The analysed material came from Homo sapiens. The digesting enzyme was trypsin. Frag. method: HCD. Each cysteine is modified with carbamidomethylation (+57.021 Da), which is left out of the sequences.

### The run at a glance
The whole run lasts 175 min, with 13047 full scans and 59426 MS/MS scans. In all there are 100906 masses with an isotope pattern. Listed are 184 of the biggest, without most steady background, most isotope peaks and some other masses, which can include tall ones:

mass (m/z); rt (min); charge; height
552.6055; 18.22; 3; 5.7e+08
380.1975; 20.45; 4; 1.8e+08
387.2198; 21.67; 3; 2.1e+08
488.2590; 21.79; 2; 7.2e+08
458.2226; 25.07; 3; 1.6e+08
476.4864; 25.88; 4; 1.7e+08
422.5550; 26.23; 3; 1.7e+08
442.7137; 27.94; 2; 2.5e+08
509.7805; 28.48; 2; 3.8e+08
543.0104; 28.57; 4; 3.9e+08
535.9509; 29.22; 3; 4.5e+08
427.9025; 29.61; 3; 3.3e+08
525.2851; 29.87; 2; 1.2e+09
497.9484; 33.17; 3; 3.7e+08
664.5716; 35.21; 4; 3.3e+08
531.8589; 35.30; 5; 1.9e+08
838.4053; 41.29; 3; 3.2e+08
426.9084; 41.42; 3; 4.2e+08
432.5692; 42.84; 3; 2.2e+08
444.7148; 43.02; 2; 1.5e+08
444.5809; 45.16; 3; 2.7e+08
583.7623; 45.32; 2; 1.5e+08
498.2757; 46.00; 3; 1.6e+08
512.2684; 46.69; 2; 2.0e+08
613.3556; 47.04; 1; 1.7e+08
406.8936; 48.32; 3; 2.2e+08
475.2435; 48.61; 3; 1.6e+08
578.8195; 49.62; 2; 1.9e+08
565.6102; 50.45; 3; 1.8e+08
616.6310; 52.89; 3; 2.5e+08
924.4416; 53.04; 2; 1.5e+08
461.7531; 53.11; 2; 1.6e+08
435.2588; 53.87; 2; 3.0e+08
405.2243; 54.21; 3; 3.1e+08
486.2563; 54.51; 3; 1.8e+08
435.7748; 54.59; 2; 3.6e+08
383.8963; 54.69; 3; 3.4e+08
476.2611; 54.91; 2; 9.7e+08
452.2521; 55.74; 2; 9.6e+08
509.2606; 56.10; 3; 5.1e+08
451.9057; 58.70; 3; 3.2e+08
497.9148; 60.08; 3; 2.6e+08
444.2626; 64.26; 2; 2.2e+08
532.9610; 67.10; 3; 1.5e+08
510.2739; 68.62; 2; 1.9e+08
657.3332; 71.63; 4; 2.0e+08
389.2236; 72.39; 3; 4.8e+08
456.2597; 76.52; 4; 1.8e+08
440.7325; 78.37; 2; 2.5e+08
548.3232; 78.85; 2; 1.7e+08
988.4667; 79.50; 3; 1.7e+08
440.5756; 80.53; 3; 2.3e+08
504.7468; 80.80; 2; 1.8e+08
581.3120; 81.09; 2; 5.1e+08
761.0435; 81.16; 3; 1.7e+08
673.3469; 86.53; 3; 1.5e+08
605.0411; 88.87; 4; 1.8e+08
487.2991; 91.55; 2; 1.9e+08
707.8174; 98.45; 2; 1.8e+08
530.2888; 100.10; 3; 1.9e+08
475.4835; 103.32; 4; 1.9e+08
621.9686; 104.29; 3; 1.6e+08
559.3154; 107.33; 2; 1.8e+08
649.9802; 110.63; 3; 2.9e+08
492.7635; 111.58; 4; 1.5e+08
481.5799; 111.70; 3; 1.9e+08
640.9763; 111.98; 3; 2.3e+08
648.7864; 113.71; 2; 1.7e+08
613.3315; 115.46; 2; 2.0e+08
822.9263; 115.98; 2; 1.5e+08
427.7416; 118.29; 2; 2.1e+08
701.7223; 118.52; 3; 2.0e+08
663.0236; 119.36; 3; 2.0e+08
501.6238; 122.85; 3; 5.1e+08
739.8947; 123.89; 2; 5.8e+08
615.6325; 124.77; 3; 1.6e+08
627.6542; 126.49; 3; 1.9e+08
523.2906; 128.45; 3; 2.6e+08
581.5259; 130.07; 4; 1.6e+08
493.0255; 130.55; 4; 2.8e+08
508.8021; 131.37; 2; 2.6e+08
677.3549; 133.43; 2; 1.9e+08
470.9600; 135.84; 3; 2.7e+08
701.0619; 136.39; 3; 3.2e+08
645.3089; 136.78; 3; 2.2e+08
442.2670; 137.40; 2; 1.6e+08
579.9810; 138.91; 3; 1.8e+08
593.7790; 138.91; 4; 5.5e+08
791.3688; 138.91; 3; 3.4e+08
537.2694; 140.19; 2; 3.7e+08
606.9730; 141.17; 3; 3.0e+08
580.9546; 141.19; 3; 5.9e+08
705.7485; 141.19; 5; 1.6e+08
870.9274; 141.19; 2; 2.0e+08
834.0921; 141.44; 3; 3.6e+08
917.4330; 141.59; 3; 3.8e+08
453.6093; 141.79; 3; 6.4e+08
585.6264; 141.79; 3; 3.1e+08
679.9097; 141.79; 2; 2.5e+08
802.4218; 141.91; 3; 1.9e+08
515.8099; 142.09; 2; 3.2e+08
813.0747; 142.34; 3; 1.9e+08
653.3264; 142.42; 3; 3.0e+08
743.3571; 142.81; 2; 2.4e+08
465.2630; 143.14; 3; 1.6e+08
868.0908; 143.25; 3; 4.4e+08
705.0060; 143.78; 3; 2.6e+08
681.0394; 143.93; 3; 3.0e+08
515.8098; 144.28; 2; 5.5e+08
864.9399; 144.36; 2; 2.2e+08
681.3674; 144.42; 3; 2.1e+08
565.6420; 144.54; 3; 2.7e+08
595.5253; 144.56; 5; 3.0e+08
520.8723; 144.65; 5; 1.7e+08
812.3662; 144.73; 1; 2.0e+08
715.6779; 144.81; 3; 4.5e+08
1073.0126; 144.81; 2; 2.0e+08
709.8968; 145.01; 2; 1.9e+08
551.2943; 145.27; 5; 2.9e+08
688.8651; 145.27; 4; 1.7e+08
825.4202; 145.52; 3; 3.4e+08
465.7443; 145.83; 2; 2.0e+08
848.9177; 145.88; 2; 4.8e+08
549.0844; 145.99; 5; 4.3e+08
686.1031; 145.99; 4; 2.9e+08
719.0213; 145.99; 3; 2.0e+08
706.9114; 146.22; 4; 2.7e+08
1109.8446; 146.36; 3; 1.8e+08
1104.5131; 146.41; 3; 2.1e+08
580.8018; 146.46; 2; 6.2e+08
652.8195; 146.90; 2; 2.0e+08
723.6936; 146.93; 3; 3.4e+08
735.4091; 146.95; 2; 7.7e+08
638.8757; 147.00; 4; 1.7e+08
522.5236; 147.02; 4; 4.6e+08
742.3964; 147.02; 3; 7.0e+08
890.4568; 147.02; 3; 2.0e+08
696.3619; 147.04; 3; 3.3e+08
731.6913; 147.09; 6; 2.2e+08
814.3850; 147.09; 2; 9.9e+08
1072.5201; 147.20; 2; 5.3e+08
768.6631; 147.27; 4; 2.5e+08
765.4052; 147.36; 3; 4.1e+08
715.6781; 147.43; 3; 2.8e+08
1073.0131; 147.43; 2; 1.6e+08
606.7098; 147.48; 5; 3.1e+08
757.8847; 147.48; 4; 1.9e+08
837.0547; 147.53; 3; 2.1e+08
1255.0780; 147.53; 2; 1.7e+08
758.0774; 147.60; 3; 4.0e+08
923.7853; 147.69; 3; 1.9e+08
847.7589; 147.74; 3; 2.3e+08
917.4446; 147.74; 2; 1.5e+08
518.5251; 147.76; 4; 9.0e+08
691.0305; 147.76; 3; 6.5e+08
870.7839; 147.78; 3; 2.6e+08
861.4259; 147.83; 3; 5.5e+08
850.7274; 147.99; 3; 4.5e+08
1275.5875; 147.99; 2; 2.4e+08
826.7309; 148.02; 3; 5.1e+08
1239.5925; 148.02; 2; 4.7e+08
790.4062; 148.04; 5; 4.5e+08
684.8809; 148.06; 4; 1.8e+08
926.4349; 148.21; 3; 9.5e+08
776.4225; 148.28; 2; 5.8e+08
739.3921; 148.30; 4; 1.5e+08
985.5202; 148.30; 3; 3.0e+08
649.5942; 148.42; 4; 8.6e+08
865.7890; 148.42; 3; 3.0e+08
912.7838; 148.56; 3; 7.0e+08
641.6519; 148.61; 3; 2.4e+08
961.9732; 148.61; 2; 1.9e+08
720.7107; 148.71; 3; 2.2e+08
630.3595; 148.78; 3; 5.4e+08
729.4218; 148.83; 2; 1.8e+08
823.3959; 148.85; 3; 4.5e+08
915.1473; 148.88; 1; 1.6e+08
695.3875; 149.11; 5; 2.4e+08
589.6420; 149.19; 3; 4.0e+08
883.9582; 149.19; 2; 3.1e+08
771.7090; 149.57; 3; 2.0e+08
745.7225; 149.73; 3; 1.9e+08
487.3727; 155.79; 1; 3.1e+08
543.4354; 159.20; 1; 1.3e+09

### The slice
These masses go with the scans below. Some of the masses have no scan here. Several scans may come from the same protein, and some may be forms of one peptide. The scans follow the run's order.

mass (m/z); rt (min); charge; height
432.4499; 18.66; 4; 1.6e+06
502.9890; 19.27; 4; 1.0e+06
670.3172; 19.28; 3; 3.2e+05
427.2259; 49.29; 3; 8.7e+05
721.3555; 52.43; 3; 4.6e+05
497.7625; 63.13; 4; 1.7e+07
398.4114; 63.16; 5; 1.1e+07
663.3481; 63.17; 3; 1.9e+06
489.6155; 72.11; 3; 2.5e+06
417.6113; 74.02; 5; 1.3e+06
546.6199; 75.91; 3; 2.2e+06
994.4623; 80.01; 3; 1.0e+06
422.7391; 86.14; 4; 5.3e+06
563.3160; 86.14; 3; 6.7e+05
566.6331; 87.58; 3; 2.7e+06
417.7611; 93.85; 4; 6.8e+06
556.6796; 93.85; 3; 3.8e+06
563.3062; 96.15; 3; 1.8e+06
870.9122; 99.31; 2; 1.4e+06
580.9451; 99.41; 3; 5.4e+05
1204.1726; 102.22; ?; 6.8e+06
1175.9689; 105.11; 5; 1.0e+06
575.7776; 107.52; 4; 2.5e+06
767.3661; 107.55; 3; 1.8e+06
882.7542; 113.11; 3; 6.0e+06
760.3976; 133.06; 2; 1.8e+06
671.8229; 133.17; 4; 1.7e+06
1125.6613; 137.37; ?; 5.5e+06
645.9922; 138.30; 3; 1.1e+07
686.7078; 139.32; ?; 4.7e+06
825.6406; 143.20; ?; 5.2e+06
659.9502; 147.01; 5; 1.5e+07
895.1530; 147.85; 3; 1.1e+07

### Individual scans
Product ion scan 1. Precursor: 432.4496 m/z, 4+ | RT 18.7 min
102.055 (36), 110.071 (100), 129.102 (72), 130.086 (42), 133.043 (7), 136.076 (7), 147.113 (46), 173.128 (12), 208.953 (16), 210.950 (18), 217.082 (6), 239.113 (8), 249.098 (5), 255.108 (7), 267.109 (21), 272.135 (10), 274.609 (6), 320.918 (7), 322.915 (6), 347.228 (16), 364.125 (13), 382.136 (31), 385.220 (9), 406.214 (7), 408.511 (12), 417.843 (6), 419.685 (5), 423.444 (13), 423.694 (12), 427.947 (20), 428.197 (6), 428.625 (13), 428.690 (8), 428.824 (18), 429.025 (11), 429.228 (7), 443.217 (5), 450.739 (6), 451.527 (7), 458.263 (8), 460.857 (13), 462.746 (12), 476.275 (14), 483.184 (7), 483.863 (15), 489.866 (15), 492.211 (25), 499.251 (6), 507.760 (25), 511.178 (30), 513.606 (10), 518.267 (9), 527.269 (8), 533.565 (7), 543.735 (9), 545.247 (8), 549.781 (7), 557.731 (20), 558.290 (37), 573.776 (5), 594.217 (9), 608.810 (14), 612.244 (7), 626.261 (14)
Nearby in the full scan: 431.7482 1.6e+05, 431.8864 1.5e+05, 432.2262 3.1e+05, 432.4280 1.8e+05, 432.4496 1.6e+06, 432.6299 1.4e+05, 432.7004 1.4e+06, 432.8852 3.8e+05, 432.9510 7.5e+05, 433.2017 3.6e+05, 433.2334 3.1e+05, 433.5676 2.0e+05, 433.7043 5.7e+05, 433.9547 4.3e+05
Likeliest peptide: HEDETTNRMHESLK - 0.99
From: Isoform Alpha-2 of Guanine nucleotide-binding protein G(o) subunit alpha (GNAO1, P09471-2)
Ion assignments: [(110.071, "immonium H"), (129.102, "y1-H2O"), (147.113, "y1"), (130.086, "y1-NH3"), (558.290, "y9++"), (102.055, "immonium E"), (382.136, "b3"), (511.178, "b4"), (507.760, "y8++"), (492.211, "b8++"), (267.109, "b2"), (427.947, "precursor-H2O++++"), (557.731, "b9++"), (347.228, "y3"), (489.866, "b12+++"), (626.261, "b10++"), (476.275, "y4"), (608.810, "y10++"), (364.125, "b3-H2O"), (460.857, "b11+++"), (594.217, "b5-H2O"), (458.263, "y4-H2O"), (239.113, "a2"), (483.184, "a4"), (217.082, "int(ES)"), (428.197, "precursor-NH3++++"), (417.843, "b10+++"), (499.251, "y8-NH3++"), (450.739, "y7++"), (249.098, "b2-H2O")]

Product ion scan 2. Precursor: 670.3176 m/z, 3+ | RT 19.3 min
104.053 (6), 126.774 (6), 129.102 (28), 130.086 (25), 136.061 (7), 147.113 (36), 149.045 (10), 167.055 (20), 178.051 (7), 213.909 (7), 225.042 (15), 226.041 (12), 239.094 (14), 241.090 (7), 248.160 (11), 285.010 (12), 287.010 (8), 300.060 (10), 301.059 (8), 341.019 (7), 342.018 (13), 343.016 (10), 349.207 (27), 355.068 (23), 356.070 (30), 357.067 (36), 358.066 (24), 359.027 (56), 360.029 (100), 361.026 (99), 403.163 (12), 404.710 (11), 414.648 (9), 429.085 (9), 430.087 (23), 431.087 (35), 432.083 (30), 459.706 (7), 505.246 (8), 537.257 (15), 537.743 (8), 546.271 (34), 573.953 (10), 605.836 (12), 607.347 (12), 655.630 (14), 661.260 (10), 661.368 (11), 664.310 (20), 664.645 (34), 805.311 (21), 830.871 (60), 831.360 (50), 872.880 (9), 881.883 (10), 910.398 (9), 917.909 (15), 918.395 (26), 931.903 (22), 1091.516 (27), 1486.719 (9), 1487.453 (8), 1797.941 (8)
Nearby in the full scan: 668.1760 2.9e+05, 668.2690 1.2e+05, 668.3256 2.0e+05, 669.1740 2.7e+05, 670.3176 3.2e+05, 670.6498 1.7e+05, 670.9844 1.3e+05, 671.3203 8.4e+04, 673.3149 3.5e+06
Likeliest peptide: CEGRSAGSIPGERSTDTTK - 0.90
From: Transcription factor p65 (RELA, Q04206)
Ion assignments: [(830.871, "b16++"), (147.113, "y1"), (664.645, "precursor-NH3+++"), (546.271, "y10++"), (129.102, "y1-H2O"), (349.207, "y3"), (1091.516, "y10"), (918.395, "b9"), (130.086, "y1-NH3"), (931.903, "b18++"), (805.311, "b8"), (664.310, "precursor-H2O+++"), (537.257, "y10-H2O++"), (403.163, "b8++"), (404.710, "y7++"), (248.160, "y2"), (573.953, "y17+++"), (661.260, "b6"), (872.880, "b17-NH3++"), (459.706, "b9++")]

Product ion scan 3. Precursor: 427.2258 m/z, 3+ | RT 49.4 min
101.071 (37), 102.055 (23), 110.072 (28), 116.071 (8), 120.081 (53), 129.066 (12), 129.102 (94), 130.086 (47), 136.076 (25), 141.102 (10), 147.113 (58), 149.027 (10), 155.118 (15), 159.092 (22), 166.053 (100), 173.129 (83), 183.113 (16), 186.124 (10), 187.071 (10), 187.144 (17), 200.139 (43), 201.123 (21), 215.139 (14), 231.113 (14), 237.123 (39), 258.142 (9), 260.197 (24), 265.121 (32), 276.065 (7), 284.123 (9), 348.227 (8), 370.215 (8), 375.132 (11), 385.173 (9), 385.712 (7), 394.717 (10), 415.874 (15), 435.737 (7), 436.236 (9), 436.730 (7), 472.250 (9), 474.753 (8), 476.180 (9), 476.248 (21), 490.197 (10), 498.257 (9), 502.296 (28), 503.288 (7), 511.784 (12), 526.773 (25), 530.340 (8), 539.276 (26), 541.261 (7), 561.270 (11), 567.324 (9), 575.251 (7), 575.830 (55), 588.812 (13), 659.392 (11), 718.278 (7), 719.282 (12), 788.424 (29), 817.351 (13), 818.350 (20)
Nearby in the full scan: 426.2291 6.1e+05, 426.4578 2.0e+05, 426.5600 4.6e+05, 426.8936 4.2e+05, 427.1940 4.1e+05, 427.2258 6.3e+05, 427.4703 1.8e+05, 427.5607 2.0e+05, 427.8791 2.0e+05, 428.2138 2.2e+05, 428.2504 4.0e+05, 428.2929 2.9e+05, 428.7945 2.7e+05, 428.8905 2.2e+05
Likeliest peptide: NITYEELRNK - 0.99
From: OCIA domain-containing protein 1 (OCIAD1, Q9NX40)
Ion assignments: [(129.102, "y1-H2O"), (147.113, "y1"), (130.086, "y1-NH3"), (200.139, "a2"), (788.424, "y6"), (136.076, "immonium Y"), (526.773, "y8++"), (102.055, "immonium E"), (476.248, "y7++"), (394.717, "y6++"), (530.340, "y4"), (385.712, "y6-H2O++")]

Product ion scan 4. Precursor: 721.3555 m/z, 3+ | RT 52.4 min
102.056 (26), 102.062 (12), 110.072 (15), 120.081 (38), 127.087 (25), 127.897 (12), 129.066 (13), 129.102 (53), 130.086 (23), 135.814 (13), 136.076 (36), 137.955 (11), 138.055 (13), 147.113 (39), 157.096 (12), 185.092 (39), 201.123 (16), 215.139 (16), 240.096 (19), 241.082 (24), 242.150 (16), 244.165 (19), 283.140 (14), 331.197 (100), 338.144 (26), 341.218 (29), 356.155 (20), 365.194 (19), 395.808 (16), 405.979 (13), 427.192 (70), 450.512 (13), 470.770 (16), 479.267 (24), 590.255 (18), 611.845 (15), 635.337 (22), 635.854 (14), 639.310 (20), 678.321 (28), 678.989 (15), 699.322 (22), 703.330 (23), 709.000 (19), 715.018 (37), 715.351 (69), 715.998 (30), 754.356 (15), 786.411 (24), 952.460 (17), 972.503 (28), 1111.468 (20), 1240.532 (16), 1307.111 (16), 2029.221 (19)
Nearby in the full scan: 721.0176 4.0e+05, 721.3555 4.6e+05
Likeliest peptide: unknown

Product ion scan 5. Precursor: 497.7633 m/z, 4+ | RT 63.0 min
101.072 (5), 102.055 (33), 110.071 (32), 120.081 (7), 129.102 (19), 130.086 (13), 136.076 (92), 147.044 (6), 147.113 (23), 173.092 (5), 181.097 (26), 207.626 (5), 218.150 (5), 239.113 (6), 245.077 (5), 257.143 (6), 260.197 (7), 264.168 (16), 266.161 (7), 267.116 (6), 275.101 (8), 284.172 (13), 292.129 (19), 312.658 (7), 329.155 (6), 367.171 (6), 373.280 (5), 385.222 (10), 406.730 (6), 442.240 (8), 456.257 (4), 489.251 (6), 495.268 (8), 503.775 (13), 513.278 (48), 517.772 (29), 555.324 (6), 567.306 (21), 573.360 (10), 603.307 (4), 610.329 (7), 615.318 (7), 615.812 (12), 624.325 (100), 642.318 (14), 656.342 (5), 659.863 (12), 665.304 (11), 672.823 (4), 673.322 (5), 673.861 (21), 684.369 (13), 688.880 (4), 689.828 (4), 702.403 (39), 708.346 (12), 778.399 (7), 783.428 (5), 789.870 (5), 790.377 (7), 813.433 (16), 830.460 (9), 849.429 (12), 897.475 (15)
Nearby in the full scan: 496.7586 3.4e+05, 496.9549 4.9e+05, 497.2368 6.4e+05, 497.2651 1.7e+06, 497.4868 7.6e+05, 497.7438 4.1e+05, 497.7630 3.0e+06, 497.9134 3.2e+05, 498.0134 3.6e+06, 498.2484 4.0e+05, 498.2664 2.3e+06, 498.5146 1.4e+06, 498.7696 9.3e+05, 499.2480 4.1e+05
Likeliest peptide: GDRILEVNHVNVEGATHK - 0.99
From: Sorting nexin-27 (SNX27, Q96L92)
Ion assignments: [(624.325, "b11++"), (513.278, "y5"), (102.055, "immonium E"), (110.071, "immonium H"), (517.772, "b9++"), (147.113, "y1"), (673.861, "b12++"), (567.306, "b10++"), (129.102, "y1-H2O"), (897.475, "b8"), (642.318, "y6"), (684.369, "b6"), (284.172, "y2"), (130.086, "y1-NH3"), (615.812, "b11-NH3++"), (708.346, "y13-H2O++"), (385.222, "y3"), (442.240, "b4"), (495.268, "y5-H2O"), (615.318, "b11-H2O++"), (312.658, "y6-H2O++"), (266.161, "y2-H2O"), (257.143, "y5++"), (239.113, "int(TH)"), (555.324, "b5"), (367.171, "int(GATH)"), (329.155, "b3"), (173.092, "int(AT)"), (783.428, "b7"), (603.307, "y11++"), (456.257, "y4")]

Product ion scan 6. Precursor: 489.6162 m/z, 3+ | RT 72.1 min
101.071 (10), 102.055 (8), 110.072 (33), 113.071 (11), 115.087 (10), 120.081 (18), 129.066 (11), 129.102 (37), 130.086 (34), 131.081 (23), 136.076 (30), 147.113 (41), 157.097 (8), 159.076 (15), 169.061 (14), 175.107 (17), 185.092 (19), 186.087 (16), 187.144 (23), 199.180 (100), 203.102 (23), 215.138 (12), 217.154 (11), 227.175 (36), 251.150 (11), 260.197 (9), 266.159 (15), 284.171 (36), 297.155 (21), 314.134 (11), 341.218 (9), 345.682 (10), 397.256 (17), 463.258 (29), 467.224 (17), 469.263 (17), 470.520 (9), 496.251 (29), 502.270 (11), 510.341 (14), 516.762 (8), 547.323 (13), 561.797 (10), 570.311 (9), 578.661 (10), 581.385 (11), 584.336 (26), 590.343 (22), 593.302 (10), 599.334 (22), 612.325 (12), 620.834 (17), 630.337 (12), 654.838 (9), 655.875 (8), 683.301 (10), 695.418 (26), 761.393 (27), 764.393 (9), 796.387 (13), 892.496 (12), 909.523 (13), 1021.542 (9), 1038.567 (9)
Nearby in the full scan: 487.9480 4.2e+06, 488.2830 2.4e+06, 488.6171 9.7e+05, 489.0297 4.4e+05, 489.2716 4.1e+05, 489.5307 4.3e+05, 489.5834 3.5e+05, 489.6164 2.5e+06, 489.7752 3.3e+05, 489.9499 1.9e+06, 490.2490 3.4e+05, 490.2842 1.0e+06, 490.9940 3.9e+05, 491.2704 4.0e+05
Likeliest peptide: ILTTEGR[Deamidated]NALIHK - 0.70 / ILTTEGRN[Deamidated]ALIHK - 0.20
Same sequence; the site is what is uncertain.
From: ATP-dependent RNA helicase A (DHX9, Q08211)
Ion assignments (first sequence): [(199.180, "a2"), (147.113, "y1"), (129.102, "y1-H2O"), (284.171, "y2"), (227.175, "b2"), (130.086, "y1-NH3"), (110.072, "immonium H"), (695.418, "y6"), (397.256, "y3"), (620.834, "y11++"), (266.159, "y2-H2O"), (510.341, "y4"), (909.523, "y8"), (892.496, "y8-NH3"), (612.325, "y11-NH3++"), (561.797, "y10-NH3++"), (1038.567, "y9"), (1021.542, "y9-NH3"), (570.311, "y10++"), (102.055, "immonium E")]

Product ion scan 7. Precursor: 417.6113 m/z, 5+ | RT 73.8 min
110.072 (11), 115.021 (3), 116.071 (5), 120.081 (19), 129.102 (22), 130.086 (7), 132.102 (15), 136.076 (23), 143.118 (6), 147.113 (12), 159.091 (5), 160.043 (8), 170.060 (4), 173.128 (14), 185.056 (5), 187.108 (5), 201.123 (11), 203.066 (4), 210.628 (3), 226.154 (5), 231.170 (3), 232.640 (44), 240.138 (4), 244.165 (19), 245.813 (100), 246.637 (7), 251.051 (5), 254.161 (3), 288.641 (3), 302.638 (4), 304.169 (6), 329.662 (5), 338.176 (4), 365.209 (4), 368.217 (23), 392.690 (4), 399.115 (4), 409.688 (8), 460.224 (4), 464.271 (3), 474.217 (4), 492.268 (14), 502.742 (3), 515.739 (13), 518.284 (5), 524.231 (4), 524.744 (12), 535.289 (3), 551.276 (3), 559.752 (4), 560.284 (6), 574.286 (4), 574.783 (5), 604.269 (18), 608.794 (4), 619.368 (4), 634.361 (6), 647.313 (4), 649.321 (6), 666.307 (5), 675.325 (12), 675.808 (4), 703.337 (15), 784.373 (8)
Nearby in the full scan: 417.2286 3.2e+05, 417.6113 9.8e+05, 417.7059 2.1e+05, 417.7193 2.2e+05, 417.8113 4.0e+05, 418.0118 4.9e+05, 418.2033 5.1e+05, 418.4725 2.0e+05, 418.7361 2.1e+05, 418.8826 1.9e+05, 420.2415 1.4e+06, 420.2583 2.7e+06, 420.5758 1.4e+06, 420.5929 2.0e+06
Likeliest peptide: DDFLRHYTVSDPRTHPK - 0.99
From: Sorting nexin-15 (SNX15, Q9NRS6)
Ion assignments: [(245.813, "y6+++"), (368.217, "y6++"), (136.076, "immonium Y"), (129.102, "y1-H2O"), (120.081, "immonium F"), (244.165, "y2"), (492.268, "int(PRTH)"), (173.128, "int(TV-CO)"), (515.739, "b8-H2O++"), (147.113, "y1"), (524.744, "b8++"), (110.072, "immonium H"), (201.123, "int(TV)"), (784.373, "b6"), (130.086, "y1-NH3"), (226.154, "y2-H2O"), (187.108, "int(VS)"), (666.307, "b11-H2O++"), (608.794, "b10-H2O++"), (474.217, "b7++"), (647.313, "b5"), (392.690, "b6++"), (203.066, "a2"), (254.161, "int(PR)")]

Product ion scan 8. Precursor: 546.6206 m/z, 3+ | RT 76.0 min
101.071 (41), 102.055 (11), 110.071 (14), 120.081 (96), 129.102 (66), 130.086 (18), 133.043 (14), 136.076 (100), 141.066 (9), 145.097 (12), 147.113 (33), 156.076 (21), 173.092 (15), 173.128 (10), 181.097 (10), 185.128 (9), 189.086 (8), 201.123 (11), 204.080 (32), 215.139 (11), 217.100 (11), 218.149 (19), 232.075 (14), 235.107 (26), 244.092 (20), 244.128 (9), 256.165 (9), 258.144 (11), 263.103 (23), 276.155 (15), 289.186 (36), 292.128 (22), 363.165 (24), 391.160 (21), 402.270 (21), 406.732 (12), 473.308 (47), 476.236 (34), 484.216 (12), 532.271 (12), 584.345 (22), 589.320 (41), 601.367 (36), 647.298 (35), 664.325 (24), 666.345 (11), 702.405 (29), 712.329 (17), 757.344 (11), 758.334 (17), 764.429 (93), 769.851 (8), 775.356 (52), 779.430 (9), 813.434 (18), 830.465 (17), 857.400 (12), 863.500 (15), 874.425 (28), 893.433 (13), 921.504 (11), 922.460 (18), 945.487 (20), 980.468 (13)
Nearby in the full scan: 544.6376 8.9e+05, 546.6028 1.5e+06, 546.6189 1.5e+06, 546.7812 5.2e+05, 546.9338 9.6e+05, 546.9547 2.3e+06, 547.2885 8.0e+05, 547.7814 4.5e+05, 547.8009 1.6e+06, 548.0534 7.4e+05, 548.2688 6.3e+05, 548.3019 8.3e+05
Likeliest peptide: KNSTTDQVYQAIAAK - 0.99
From: Sorting nexin-27 (SNX27, Q96L92)
Ion assignments: [(136.076, "immonium Y"), (764.429, "y7"), (129.102, "y1-H2O"), (775.356, "b7"), (473.308, "y5"), (101.071, "immonium Q"), (601.367, "y6"), (289.186, "y3"), (647.298, "b6"), (147.113, "y1"), (874.425, "b8"), (363.165, "int(YQA)"), (584.345, "y6-NH3"), (292.128, "int(YQ)"), (402.270, "y4"), (244.092, "int(DQ)"), (218.149, "y2"), (130.086, "y1-NH3"), (758.334, "b7-NH3"), (863.500, "y8"), (145.097, "y3++"), (857.400, "b8-NH3"), (532.271, "b5"), (757.344, "b7-H2O"), (201.123, "y2-NH3"), (185.128, "int(AI)"), (256.165, "int(AIA)"), (189.086, "int(ST)")]

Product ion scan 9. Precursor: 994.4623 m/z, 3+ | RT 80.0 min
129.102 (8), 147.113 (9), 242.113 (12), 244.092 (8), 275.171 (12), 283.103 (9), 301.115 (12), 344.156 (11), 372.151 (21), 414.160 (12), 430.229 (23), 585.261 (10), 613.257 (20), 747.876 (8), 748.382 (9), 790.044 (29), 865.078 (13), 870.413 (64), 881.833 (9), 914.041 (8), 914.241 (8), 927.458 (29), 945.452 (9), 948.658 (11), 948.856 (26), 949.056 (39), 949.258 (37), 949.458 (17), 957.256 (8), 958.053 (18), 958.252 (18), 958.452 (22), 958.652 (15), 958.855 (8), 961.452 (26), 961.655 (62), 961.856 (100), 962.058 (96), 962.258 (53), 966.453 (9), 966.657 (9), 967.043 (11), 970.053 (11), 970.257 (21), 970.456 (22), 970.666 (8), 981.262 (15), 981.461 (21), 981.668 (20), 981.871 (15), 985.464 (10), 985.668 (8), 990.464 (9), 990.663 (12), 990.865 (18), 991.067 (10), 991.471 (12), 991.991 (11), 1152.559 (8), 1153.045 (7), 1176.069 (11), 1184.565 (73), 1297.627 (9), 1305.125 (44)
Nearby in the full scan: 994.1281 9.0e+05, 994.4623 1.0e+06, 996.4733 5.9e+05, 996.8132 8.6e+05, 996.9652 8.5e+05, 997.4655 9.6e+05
Likeliest peptide: not identified

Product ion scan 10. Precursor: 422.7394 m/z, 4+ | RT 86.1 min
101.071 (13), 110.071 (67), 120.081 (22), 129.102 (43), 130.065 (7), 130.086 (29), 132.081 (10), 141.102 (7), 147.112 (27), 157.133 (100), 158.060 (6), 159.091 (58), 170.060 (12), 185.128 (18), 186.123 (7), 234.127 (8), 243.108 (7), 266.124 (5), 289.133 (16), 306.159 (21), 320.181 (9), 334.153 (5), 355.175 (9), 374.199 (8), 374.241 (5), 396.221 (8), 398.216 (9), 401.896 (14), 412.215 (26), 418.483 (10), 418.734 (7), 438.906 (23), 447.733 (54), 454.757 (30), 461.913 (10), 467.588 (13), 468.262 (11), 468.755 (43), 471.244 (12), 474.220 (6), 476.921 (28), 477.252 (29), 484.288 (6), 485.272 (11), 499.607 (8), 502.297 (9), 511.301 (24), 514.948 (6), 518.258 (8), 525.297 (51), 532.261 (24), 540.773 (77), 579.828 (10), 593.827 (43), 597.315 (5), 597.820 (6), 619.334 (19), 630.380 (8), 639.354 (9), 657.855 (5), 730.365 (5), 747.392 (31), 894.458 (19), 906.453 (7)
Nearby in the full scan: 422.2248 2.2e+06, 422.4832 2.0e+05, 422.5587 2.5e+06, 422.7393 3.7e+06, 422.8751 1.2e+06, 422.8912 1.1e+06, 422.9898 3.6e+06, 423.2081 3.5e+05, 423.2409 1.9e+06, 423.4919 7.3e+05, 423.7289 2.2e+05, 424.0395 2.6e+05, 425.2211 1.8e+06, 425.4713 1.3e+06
Likeliest peptide: RYREFAILHQNLK - 0.99
From: Sorting nexin-27 (SNX27, Q96L92)
Ion assignments: [(110.071, "immonium H"), (525.297, "b8++"), (593.827, "b9++"), (129.102, "y1-H2O"), (468.755, "b7++"), (130.086, "y1-NH3"), (477.252, "b11+++ 13C"), (476.921, "b11+++"), (147.112, "y1"), (412.215, "b6++"), (438.906, "b10+++"), (120.081, "immonium F"), (101.071, "immonium Q"), (485.272, "y4-NH3"), (418.483, "precursor-NH3++++"), (639.354, "y5"), (502.297, "y4"), (320.181, "y5++"), (396.221, "b9+++"), (418.734, "precursor-NH3++++ 13C"), (484.288, "y4-H2O"), (657.855, "b10++"), (374.241, "y3")]

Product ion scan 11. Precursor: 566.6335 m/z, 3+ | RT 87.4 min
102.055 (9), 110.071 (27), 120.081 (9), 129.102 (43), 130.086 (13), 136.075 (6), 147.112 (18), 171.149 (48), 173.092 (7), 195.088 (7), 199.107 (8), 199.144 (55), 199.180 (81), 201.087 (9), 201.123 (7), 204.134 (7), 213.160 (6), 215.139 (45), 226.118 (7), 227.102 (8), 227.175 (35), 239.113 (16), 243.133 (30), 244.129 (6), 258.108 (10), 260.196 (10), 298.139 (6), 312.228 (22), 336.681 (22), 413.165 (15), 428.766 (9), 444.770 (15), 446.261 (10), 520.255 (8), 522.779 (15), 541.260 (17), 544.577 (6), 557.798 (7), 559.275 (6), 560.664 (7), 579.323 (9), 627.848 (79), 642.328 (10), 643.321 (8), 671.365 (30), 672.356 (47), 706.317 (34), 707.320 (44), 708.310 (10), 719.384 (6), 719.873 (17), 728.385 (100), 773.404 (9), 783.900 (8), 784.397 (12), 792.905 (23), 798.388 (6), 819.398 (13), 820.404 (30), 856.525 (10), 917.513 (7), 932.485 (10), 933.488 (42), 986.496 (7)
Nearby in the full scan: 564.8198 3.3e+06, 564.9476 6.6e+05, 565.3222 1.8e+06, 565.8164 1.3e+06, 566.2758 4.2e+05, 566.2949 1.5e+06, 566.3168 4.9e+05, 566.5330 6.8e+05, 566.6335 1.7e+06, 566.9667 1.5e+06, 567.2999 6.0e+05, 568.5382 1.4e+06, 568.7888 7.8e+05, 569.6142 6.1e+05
Likeliest peptide: LENSPLGEALRSGQAR - 0.90
From: OCIA domain-containing protein 1 (OCIAD1, Q9NX40)
Ion assignments: [(728.385, "y14++"), (627.848, "y12++"), (215.139, "a2"), (671.365, "y13++"), (243.133, "b2"), (792.905, "y15++"), (541.260, "b5"), (719.873, "y14-NH3++"), (522.779, "y10++"), (784.397, "y15-NH3++"), (258.108, "int(GEA)"), (102.055, "immonium E"), (579.323, "y11++"), (783.900, "y15-H2O++"), (719.384, "y14-H2O++")]

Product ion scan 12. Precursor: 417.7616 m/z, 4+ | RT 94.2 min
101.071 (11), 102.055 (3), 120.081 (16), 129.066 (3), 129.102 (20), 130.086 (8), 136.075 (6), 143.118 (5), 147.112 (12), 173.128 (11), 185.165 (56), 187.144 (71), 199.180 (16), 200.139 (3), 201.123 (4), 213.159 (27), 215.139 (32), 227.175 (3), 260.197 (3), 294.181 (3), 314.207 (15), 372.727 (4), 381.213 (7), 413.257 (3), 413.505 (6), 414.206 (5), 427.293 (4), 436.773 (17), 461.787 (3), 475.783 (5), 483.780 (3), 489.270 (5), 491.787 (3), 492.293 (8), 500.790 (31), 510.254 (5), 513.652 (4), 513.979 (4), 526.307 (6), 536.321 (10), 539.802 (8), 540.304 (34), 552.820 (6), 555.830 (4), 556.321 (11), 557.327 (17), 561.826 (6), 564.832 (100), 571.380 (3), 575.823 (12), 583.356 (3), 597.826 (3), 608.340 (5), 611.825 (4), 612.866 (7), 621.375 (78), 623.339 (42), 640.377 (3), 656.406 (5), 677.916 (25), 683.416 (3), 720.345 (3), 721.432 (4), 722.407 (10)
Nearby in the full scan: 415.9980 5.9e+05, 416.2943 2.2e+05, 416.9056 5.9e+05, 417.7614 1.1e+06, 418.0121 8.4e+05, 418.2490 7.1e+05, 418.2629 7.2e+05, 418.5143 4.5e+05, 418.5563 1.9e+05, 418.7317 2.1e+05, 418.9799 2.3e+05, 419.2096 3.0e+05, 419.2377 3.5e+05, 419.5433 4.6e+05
Likeliest peptide: TLVLIGAQGVGRRSLK - 0.99
From: Protein PALS2 (PALS2, Q9NZW5) (or a close relative)
Ion assignments: [(564.832, "y11++"), (621.375, "y12++"), (187.144, "a2"), (185.165, "int(LV-CO)"), (215.139, "b2"), (213.159, "int(LV)"), (677.916, "y13++"), (129.102, "y1-H2O"), (436.773, "y8++"), (199.180, "int(LI-CO)"), (314.207, "b3"), (147.112, "y1"), (101.071, "immonium Q"), (173.128, "int(SL-CO)"), (556.321, "y11-NH3++"), (536.321, "y10++"), (492.293, "y9-NH3++"), (130.086, "y1-NH3"), (612.866, "y12-NH3++"), (413.505, "precursor-NH3++++"), (555.830, "y11-H2O++"), (427.293, "b4"), (201.123, "int(SL)"), (227.175, "int(LI)"), (583.356, "b12++"), (413.257, "precursor-H2O++++"), (260.197, "y2"), (129.066, "int(GA)")]

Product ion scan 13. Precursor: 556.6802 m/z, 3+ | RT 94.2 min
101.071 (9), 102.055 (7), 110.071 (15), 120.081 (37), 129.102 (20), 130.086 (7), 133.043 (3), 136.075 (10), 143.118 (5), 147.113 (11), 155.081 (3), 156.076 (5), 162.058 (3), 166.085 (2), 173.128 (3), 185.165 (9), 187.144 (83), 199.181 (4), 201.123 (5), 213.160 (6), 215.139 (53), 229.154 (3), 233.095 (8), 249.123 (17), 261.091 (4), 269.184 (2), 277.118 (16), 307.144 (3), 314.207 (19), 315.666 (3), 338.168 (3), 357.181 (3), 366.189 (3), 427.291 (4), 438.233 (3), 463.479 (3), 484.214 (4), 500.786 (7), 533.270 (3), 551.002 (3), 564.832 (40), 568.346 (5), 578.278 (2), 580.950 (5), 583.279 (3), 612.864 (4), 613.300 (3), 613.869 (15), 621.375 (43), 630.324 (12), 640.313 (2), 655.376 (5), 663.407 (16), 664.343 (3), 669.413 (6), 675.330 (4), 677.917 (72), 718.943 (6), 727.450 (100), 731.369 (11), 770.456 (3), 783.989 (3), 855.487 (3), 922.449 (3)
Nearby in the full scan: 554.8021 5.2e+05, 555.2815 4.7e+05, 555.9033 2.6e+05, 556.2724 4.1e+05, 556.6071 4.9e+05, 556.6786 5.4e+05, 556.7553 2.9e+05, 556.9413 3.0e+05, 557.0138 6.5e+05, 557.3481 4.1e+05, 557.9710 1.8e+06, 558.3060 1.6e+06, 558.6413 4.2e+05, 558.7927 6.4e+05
Same neutral mass as scan 12, in a different charge state and at about the same time. The peaks in common include that scan's b2, b3, b4, y1, y11++, y12++ and y13++.
Likeliest peptide: TLVLIGAQGVGRRSLK - 0.90
From: Protein PALS2 (PALS2, Q9NZW5) (or a close relative)
Ion assignments: [(727.450, "y14++"), (187.144, "a2"), (677.917, "y13++"), (215.139, "b2"), (621.375, "y12++"), (564.832, "y11++"), (129.102, "y1-H2O"), (314.207, "b3"), (147.113, "y1"), (185.165, "int(LV-CO)"), (101.071, "immonium Q"), (130.086, "y1-NH3"), (213.160, "int(LV)"), (718.943, "y14-NH3++"), (201.123, "int(SL)"), (427.291, "b4"), (612.864, "y12-NH3++"), (173.128, "int(SL-CO)"), (551.002, "precursor-NH3+++"), (783.989, "y15++")]

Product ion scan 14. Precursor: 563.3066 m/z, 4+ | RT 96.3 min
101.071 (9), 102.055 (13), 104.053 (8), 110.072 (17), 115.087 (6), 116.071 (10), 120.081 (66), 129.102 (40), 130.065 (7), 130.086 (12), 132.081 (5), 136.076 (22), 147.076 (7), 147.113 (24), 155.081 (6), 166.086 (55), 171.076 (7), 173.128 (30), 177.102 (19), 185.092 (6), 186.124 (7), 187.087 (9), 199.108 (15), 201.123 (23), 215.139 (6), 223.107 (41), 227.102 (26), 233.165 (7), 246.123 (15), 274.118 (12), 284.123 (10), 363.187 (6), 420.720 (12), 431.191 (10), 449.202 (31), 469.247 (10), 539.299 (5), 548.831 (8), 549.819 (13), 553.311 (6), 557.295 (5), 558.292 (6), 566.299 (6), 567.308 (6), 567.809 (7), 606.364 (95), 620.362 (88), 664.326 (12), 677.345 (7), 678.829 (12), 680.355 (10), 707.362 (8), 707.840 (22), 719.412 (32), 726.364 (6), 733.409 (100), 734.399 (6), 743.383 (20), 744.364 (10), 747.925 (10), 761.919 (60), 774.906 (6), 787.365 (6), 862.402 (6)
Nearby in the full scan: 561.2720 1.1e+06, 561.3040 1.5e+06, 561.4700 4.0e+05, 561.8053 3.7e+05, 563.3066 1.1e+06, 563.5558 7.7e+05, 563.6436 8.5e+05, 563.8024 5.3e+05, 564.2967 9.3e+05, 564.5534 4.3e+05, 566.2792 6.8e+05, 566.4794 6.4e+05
Likeliest peptide: no confident match

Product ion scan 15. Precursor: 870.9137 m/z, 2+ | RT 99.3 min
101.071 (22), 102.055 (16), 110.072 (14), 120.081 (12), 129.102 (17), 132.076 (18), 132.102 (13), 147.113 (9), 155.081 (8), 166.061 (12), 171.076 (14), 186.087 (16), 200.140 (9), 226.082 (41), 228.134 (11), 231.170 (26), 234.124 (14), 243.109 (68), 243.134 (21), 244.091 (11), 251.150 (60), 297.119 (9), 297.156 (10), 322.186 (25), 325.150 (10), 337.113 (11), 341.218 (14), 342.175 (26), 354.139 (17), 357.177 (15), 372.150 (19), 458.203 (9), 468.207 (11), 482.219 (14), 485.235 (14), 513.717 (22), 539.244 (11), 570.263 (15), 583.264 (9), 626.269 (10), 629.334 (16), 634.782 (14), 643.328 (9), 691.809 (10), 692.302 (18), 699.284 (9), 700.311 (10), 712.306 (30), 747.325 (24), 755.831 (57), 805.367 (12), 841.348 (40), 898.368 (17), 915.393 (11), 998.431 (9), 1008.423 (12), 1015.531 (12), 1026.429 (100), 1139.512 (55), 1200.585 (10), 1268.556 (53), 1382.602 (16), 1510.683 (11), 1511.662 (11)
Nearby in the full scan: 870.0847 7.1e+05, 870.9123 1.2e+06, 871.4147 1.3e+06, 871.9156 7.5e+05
Likeliest peptide: LHACTEEGQLENQVI - 0.99
From: Sorting nexin-27 (SNX27, Q96L92)
Ion assignments: [(1026.429, "b9"), (243.109, "int(NQ)"), (251.150, "b2"), (755.831, "b13++"), (1139.512, "b10"), (1268.556, "b11"), (226.082, "int(EN-H2O)"), (841.348, "b7"), (712.306, "b6"), (342.175, "int(NQV)"), (231.170, "y2"), (322.186, "b3"), (747.325, "b13-NH3++"), (513.717, "b9++"), (101.071, "immonium Q"), (243.134, "int(LE)"), (372.150, "int(ENQ)"), (898.368, "b8"), (354.139, "int(ENQ-H2O)"), (1382.602, "b12"), (186.087, "int(GQ)"), (102.055, "immonium E"), (357.177, "int(LEN)"), (570.263, "b10++"), (482.219, "b4"), (341.218, "y3-H2O"), (634.782, "b11++"), (485.235, "int(QLEN)"), (110.072, "immonium H"), (132.102, "y1"), (805.367, "b14++"), (1008.423, "b9-H2O"), (228.134, "int(QV)"), (244.091, "int(EN)"), (626.269, "b11-NH3++"), (691.809, "b12++"), (200.140, "int(QV-CO)"), (998.431, "a9"), (583.264, "b5")]

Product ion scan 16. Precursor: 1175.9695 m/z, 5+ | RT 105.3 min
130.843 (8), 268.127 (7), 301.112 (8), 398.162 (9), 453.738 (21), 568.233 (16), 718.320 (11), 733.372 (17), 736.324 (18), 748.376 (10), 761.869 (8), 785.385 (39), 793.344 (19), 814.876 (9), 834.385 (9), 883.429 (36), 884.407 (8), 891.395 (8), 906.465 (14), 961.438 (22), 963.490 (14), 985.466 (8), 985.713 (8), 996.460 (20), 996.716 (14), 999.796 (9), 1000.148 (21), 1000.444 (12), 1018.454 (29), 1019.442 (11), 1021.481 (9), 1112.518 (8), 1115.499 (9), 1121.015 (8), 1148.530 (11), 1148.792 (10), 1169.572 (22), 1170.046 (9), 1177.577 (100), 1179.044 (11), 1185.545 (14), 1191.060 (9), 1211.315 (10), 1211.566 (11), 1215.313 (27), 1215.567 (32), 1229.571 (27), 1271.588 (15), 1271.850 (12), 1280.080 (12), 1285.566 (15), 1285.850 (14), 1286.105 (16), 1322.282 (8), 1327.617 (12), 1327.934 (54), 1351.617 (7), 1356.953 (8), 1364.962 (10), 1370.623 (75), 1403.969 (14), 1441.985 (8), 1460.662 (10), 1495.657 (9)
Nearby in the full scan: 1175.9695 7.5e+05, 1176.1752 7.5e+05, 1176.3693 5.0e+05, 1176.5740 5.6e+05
Likeliest peptide: no reliable match

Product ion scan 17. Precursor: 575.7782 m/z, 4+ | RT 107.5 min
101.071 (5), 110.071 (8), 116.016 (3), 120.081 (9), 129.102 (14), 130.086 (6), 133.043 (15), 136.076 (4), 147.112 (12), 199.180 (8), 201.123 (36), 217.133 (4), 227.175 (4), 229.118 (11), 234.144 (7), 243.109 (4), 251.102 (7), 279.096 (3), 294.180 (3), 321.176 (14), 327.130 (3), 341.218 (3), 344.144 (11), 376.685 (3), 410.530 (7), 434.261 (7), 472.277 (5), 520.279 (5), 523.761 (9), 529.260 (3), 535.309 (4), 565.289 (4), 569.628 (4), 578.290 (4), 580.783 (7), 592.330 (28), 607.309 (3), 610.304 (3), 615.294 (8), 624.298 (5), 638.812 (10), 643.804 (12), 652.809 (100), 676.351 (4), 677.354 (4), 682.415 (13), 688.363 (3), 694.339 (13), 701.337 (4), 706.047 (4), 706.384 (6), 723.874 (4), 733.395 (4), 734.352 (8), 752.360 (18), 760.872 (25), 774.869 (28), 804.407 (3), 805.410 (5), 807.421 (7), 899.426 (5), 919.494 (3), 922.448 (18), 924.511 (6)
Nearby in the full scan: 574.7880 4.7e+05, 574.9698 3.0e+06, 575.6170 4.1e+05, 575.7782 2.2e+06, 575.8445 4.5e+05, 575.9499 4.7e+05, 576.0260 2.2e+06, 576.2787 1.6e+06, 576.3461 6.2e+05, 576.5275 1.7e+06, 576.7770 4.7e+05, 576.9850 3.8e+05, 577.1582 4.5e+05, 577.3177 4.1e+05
Likeliest peptide: AFVRRDWDNSGPFCGTISSK - 0.99
From: Protein PALS2 (PALS2, Q9NZW5)
Ion assignments: [(652.809, "b11++"), (201.123, "int(IS)"), (592.330, "y6"), (774.869, "b13++"), (752.360, "y7"), (133.043, "immonium C(cam)"), (321.176, "y3"), (129.102, "y1-H2O"), (643.804, "b11-H2O++"), (147.112, "y1"), (120.081, "immonium F"), (523.761, "b8++"), (734.352, "y7-H2O"), (615.294, "b10-H2O++"), (580.783, "b9++"), (434.261, "y4"), (234.144, "y2"), (130.086, "y1-NH3"), (624.298, "b10++"), (899.426, "y8"), (535.309, "y5"), (701.337, "b12++"), (376.685, "y7++")]

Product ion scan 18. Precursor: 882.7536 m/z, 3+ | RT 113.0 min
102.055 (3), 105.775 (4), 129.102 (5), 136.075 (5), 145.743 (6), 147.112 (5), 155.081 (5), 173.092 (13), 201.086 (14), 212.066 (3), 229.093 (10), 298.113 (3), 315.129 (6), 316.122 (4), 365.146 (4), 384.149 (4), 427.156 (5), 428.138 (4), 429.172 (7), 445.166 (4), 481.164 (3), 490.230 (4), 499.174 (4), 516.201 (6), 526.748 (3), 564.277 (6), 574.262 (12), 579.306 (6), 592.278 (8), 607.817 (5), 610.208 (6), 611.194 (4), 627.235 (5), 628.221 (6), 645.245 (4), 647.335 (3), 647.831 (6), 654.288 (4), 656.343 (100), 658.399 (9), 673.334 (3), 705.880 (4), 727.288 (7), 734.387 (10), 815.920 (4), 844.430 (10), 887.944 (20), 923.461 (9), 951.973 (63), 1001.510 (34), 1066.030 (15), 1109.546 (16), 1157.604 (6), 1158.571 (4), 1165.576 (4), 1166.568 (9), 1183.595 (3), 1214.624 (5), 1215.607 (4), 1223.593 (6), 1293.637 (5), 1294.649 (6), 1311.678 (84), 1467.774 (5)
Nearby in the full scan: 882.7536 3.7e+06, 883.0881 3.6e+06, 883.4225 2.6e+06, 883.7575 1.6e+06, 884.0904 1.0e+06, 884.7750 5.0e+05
Likeliest peptide: AENNSEVGASGYGVPGPTWDRGANLK - 0.99
From: ATP-dependent RNA helicase A (DHX9, Q08211)
Ion assignments: [(656.343, "y12++"), (1311.678, "y12"), (951.973, "y19++"), (1001.510, "y20++"), (887.944, "y17++"), (1109.546, "y22++"), (1066.030, "y21++"), (201.086, "b2"), (173.092, "a2"), (844.430, "y16++"), (734.387, "y14++"), (229.093, "int(NN)"), (923.461, "y18++"), (1166.568, "y23++"), (658.399, "y6"), (727.288, "b7-NH3"), (429.172, "b4"), (579.306, "y10++"), (1294.649, "y12-NH3"), (315.129, "b3"), (516.201, "b5"), (628.221, "b6-NH3"), (1223.593, "y24++"), (1157.604, "y10"), (647.831, "y12-NH3++"), (607.817, "y11++"), (155.081, "int(PG)"), (1214.624, "y11"), (129.102, "y1-H2O"), (136.075, "immonium Y"), (1467.774, "y14"), (147.112, "y1"), (627.235, "b6-H2O"), (645.245, "b6"), (705.880, "y13++"), (445.166, "int(ENNS)"), (365.146, "int(SGYG)"), (654.288, "int(PGPTWD)"), (499.174, "b5-NH3"), (316.122, "int(NNS)"), (815.920, "y15++"), (102.055, "immonium E"), (647.335, "y12-H2O++"), (298.113, "int(NNS-H2O)")]

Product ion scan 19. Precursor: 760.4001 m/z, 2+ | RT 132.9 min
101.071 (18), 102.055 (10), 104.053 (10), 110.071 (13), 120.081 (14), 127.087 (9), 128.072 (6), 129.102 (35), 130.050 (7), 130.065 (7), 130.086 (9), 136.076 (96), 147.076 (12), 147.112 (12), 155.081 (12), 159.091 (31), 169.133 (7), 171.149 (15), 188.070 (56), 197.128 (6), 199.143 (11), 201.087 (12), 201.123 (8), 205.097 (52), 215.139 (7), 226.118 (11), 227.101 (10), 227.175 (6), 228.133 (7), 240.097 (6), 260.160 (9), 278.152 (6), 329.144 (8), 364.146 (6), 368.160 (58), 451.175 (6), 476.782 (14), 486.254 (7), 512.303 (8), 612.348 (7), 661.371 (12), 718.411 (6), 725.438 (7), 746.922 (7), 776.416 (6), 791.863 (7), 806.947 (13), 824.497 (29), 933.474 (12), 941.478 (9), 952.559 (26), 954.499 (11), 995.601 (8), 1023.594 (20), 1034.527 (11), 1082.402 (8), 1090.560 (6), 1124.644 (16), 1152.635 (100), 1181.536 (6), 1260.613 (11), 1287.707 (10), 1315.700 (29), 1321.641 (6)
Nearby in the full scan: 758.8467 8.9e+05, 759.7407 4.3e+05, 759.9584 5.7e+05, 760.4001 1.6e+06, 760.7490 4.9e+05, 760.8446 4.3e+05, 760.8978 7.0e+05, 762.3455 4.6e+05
Likeliest peptide: none found

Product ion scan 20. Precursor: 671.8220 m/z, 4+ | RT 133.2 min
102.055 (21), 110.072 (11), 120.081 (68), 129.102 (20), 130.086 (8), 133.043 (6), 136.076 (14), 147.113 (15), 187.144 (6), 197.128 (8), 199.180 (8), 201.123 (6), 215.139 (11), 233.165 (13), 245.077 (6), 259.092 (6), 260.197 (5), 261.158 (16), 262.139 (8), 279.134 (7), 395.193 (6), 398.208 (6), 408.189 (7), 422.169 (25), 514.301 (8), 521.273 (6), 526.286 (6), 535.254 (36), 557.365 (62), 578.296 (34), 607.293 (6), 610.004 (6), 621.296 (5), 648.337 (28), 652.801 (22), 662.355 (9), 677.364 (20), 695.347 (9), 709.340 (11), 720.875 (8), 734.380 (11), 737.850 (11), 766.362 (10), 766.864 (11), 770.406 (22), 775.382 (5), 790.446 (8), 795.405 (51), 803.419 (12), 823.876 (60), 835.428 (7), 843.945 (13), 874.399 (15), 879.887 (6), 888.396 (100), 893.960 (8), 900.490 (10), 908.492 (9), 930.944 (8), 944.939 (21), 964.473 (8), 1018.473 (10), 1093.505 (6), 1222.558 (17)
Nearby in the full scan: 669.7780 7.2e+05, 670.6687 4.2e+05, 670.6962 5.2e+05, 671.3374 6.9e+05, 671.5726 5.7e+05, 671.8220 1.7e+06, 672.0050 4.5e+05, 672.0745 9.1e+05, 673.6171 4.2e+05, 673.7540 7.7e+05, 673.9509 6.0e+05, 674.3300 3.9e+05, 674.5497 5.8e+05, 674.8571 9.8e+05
Likeliest peptide: ICRVNRNSGSCLGGDEIFLLCDK picked at isotope +1 - 0.99
From: Transcription factor p65 (RELA, Q04206)
Ion assignments: [(888.396, "b16++"), (120.081, "immonium F"), (823.876, "b15++"), (795.405, "y6"), (535.254, "y4"), (648.337, "y5"), (422.169, "y3"), (652.801, "b11++"), (944.939, "b17++"), (102.055, "immonium E"), (129.102, "y1-H2O"), (261.158, "int(IF)"), (147.113, "y1"), (233.165, "int(IF-CO)"), (737.850, "b13++"), (766.864, "b14++ 13C"), (709.340, "b12++"), (766.362, "b14++"), (1018.473, "b18++"), (908.492, "y7"), (262.139, "y2"), (130.086, "y1-NH3"), (398.208, "y6++"), (245.077, "int(DE)"), (879.887, "b16-NH3++"), (133.043, "immonium C(cam)")]

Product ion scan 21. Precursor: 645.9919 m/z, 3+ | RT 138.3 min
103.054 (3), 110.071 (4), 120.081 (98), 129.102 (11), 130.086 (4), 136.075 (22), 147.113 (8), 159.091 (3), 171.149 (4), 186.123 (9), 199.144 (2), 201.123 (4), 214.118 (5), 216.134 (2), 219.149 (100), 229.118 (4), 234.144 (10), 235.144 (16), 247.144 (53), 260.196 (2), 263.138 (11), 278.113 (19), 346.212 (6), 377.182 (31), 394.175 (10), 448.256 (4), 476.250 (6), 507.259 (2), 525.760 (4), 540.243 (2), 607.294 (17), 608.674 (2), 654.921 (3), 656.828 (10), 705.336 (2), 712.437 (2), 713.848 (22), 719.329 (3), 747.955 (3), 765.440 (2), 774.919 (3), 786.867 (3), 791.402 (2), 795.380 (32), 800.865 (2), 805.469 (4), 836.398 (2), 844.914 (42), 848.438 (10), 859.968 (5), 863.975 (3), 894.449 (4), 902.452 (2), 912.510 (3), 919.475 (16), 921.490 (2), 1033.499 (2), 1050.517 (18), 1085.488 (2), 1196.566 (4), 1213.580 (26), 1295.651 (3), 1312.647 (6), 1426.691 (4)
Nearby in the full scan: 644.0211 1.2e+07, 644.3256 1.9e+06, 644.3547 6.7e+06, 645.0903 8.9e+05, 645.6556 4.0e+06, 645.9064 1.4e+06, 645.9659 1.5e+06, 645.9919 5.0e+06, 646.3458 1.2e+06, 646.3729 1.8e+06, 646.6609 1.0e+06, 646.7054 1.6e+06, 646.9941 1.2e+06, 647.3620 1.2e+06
Likeliest peptide: FVVYNVYMAGRQLCSK picked at isotope +1 - 0.99
From: Sorting nexin-27 (SNX27, Q96L92)
Ion assignments: [(219.149, "a2"), (120.081, "immonium F"), (247.144, "b2"), (844.914, "y14++"), (795.380, "y13++"), (377.182, "int(VYN)"), (1213.580, "y10"), (136.075, "immonium Y"), (713.848, "y12++"), (278.113, "int(YN)"), (1050.517, "y9"), (607.294, "y10++"), (919.475, "y8"), (235.144, "int(VY-CO)"), (263.138, "int(VY)"), (129.102, "y1-H2O"), (234.144, "y2"), (848.438, "y7"), (394.175, "y3"), (656.828, "y11++"), (186.123, "int(NV-CO)"), (147.113, "y1"), (346.212, "b3"), (1312.647, "y11"), (476.250, "int(VVYN)"), (214.118, "int(NV)"), (130.086, "y1-NH3"), (1426.691, "y12"), (171.149, "int(VV-CO)"), (894.449, "y15++"), (525.760, "y9++"), (786.867, "y13-NH3++"), (836.398, "y14-NH3++"), (1033.499, "y9-NH3"), (705.336, "y12-NH3++"), (507.259, "y4"), (902.452, "y8-NH3"), (216.134, "y2-H2O"), (540.243, "int(YNVY)"), (199.144, "int(VV)")]

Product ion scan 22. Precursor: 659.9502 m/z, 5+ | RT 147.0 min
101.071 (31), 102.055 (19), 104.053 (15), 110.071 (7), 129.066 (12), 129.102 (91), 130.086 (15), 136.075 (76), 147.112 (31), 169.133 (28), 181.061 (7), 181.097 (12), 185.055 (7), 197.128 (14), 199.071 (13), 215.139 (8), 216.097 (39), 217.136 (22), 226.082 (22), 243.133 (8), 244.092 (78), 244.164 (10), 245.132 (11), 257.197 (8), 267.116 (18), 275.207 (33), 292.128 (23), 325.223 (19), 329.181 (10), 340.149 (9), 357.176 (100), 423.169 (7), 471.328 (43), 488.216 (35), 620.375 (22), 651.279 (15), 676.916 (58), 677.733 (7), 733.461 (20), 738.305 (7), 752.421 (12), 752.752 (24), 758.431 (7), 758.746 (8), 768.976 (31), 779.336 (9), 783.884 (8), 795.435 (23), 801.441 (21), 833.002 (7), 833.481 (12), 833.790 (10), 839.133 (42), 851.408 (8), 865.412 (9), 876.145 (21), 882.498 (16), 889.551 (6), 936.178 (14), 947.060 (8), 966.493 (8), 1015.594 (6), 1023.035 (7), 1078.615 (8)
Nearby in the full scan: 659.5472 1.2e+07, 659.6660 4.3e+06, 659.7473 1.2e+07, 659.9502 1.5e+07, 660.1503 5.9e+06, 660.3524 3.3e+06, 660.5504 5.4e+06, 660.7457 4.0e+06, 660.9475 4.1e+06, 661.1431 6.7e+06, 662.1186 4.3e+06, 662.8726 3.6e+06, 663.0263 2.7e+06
Likeliest peptide: NELMYQLEQDHDLQAILQERELLPVKK picked at isotope +2 - 0.98
From: ATP-dependent RNA helicase A (DHX9, Q08211)
Ion assignments: [(357.176, "b3"), (129.102, "y1-H2O"), (244.092, "b2"), (136.075, "immonium Y"), (676.916, "y11++"), (471.328, "y4"), (839.133, "y21+++"), (216.097, "a2"), (488.216, "b4"), (275.207, "y2"), (768.976, "y13++"), (101.071, "immonium Q"), (147.112, "y1"), (169.133, "int(PV-CO)"), (292.128, "int(YQ)"), (217.136, "int(LM-CO)"), (620.375, "y10++"), (226.082, "b2-H2O"), (801.441, "y20+++"), (733.461, "y12++"), (102.055, "immonium E"), (325.223, "int(PVK)"), (130.086, "y1-NH3"), (104.053, "immonium M"), (651.279, "b5"), (197.128, "int(PV)"), (936.178, "y23+++"), (245.132, "int(LM)"), (329.181, "a3"), (340.149, "b3-NH3"), (779.336, "b6"), (243.133, "int(EL)"), (257.197, "y2-H2O"), (215.139, "int(EL-CO)"), (947.060, "y16++"), (110.071, "immonium H"), (833.002, "y14++"), (423.169, "int(MYQ)"), (758.431, "y19+++"), (889.551, "y15++"), (1015.594, "y17++")]

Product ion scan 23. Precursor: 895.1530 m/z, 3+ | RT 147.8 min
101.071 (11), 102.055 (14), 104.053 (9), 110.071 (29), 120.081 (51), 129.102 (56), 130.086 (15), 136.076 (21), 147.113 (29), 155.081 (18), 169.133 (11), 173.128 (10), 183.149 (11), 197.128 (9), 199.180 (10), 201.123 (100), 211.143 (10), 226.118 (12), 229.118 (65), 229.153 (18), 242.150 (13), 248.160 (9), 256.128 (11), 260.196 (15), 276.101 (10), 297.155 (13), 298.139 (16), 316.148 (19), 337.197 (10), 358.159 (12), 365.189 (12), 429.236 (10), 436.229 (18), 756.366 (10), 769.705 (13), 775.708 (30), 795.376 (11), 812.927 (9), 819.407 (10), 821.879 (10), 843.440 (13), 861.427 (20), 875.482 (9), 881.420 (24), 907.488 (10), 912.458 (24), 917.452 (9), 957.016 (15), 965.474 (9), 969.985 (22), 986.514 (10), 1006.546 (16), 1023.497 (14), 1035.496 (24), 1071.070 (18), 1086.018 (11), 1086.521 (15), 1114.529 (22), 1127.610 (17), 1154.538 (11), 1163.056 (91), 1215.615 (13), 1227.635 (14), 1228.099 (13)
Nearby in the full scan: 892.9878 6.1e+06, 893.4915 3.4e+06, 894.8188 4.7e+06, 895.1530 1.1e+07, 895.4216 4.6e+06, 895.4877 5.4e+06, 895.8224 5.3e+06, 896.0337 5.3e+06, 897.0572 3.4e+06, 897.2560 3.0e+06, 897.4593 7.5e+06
Likeliest peptide: IDSILEVVQTGRTCILDVNPQALK picked at isotope +1 - 0.90
From: Protein PALS2 (PALS2, Q9NZW5)
Ion assignments: [(201.123, "a2"), (229.118, "b2"), (129.102, "y1-H2O"), (147.113, "y1"), (316.148, "b3"), (1071.070, "y19++"), (1127.610, "y20++"), (298.139, "b3-H2O"), (1006.546, "y18++"), (130.086, "y1-NH3"), (957.016, "y17++"), (260.196, "y2"), (102.055, "immonium E"), (297.155, "int(PQA)"), (843.440, "b15++"), (101.071, "immonium Q"), (907.488, "y16++"), (429.236, "b4")]

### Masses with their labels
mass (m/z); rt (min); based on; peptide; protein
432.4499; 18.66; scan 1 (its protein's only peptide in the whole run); HEDETTNRMHESLK; GNAO1 (rests on one peptide)
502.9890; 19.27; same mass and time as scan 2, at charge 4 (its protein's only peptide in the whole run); CEGRSAGSIPGERSTDTTK; RELA (rests on one peptide)
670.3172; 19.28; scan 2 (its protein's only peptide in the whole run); CEGRSAGSIPGERSTDTTK; RELA (rests on one peptide)
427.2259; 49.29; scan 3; NITYEELRNK; OCIAD1
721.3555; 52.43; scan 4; unassigned; -
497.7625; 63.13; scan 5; GDRILEVNHVNVEGATHK; SNX27
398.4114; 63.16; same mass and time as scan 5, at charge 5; GDRILEVNHVNVEGATHK; SNX27
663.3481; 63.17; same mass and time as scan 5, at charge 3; GDRILEVNHVNVEGATHK; SNX27
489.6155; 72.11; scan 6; ILTTEGR[Deamidated]NALIHK (site uncertain); DHX9
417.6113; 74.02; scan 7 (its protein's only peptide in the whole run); DDFLRHYTVSDPRTHPK; SNX15 (rests on one peptide)
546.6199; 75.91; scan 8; KNSTTDQVYQAIAAK; SNX27
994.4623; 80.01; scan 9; unassigned; -
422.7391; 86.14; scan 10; RYREFAILHQNLK; SNX27
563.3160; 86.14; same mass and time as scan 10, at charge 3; RYREFAILHQNLK; SNX27
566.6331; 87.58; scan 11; LENSPLGEALRSGQAR; OCIAD1
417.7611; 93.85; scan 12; TLVLIGAQGVGRRSLK; PALS2 (or a close relative)
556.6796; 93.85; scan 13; TLVLIGAQGVGRRSLK; PALS2 (or a close relative)
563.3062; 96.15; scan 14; unassigned; -
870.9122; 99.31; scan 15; LHACTEEGQLENQVI; SNX27
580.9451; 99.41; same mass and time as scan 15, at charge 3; LHACTEEGQLENQVI; SNX27
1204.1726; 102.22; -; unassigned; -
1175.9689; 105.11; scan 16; unassigned; -
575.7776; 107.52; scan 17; AFVRRDWDNSGPFCGTISSK; PALS2
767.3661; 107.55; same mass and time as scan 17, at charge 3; AFVRRDWDNSGPFCGTISSK; PALS2
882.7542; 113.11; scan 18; AENNSEVGASGYGVPGPTWDRGANLK; DHX9
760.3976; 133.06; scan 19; unassigned; -
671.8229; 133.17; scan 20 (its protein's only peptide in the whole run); ICRVNRNSGSCLGGDEIFLLCDK picked at isotope +1; RELA (rests on one peptide)
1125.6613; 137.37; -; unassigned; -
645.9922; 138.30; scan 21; FVVYNVYMAGRQLCSK picked at isotope +1; SNX27
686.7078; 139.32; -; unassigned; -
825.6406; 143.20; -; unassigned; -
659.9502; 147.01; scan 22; NELMYQLEQDHDLQAILQERELLPVKK picked at isotope +2; DHX9
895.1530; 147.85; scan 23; IDSILEVVQTGRTCILDVNPQALK picked at isotope +1; PALS2

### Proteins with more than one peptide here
- Scans 2 and 20: 2 peptides of Transcription factor p65 (RELA, Q04206). These scans cover residues 38-56 and 196-218 of its 551 residues.
- Scans 3 and 11: 2 peptides of OCIA domain-containing protein 1 (OCIAD1, Q9NX40). These scans cover residues 105-120 and 196-205 of its 245 residues.
- Scans 5, 8, 10, 15 and 21: 5 peptides of Sorting nexin-27 (SNX27, Q96L92). These scans cover residues 98-115, 180-208, 293-307 and 453-467 of its 541 residues.
- Scans 6, 18 and 22: 3 peptides of ATP-dependent RNA helicase A (DHX9, Q08211). These scans cover residues 121-146, 366-392 and 1012-1024 of its 1270 residues.
- Scans 12, 13, 17 and 23: 3 peptides of Protein PALS2 (PALS2, Q9NZW5). These scans cover residues 285-304, 340-355 and 419-442 of its 540 residues. 1 of the peptides could also come from a close relative.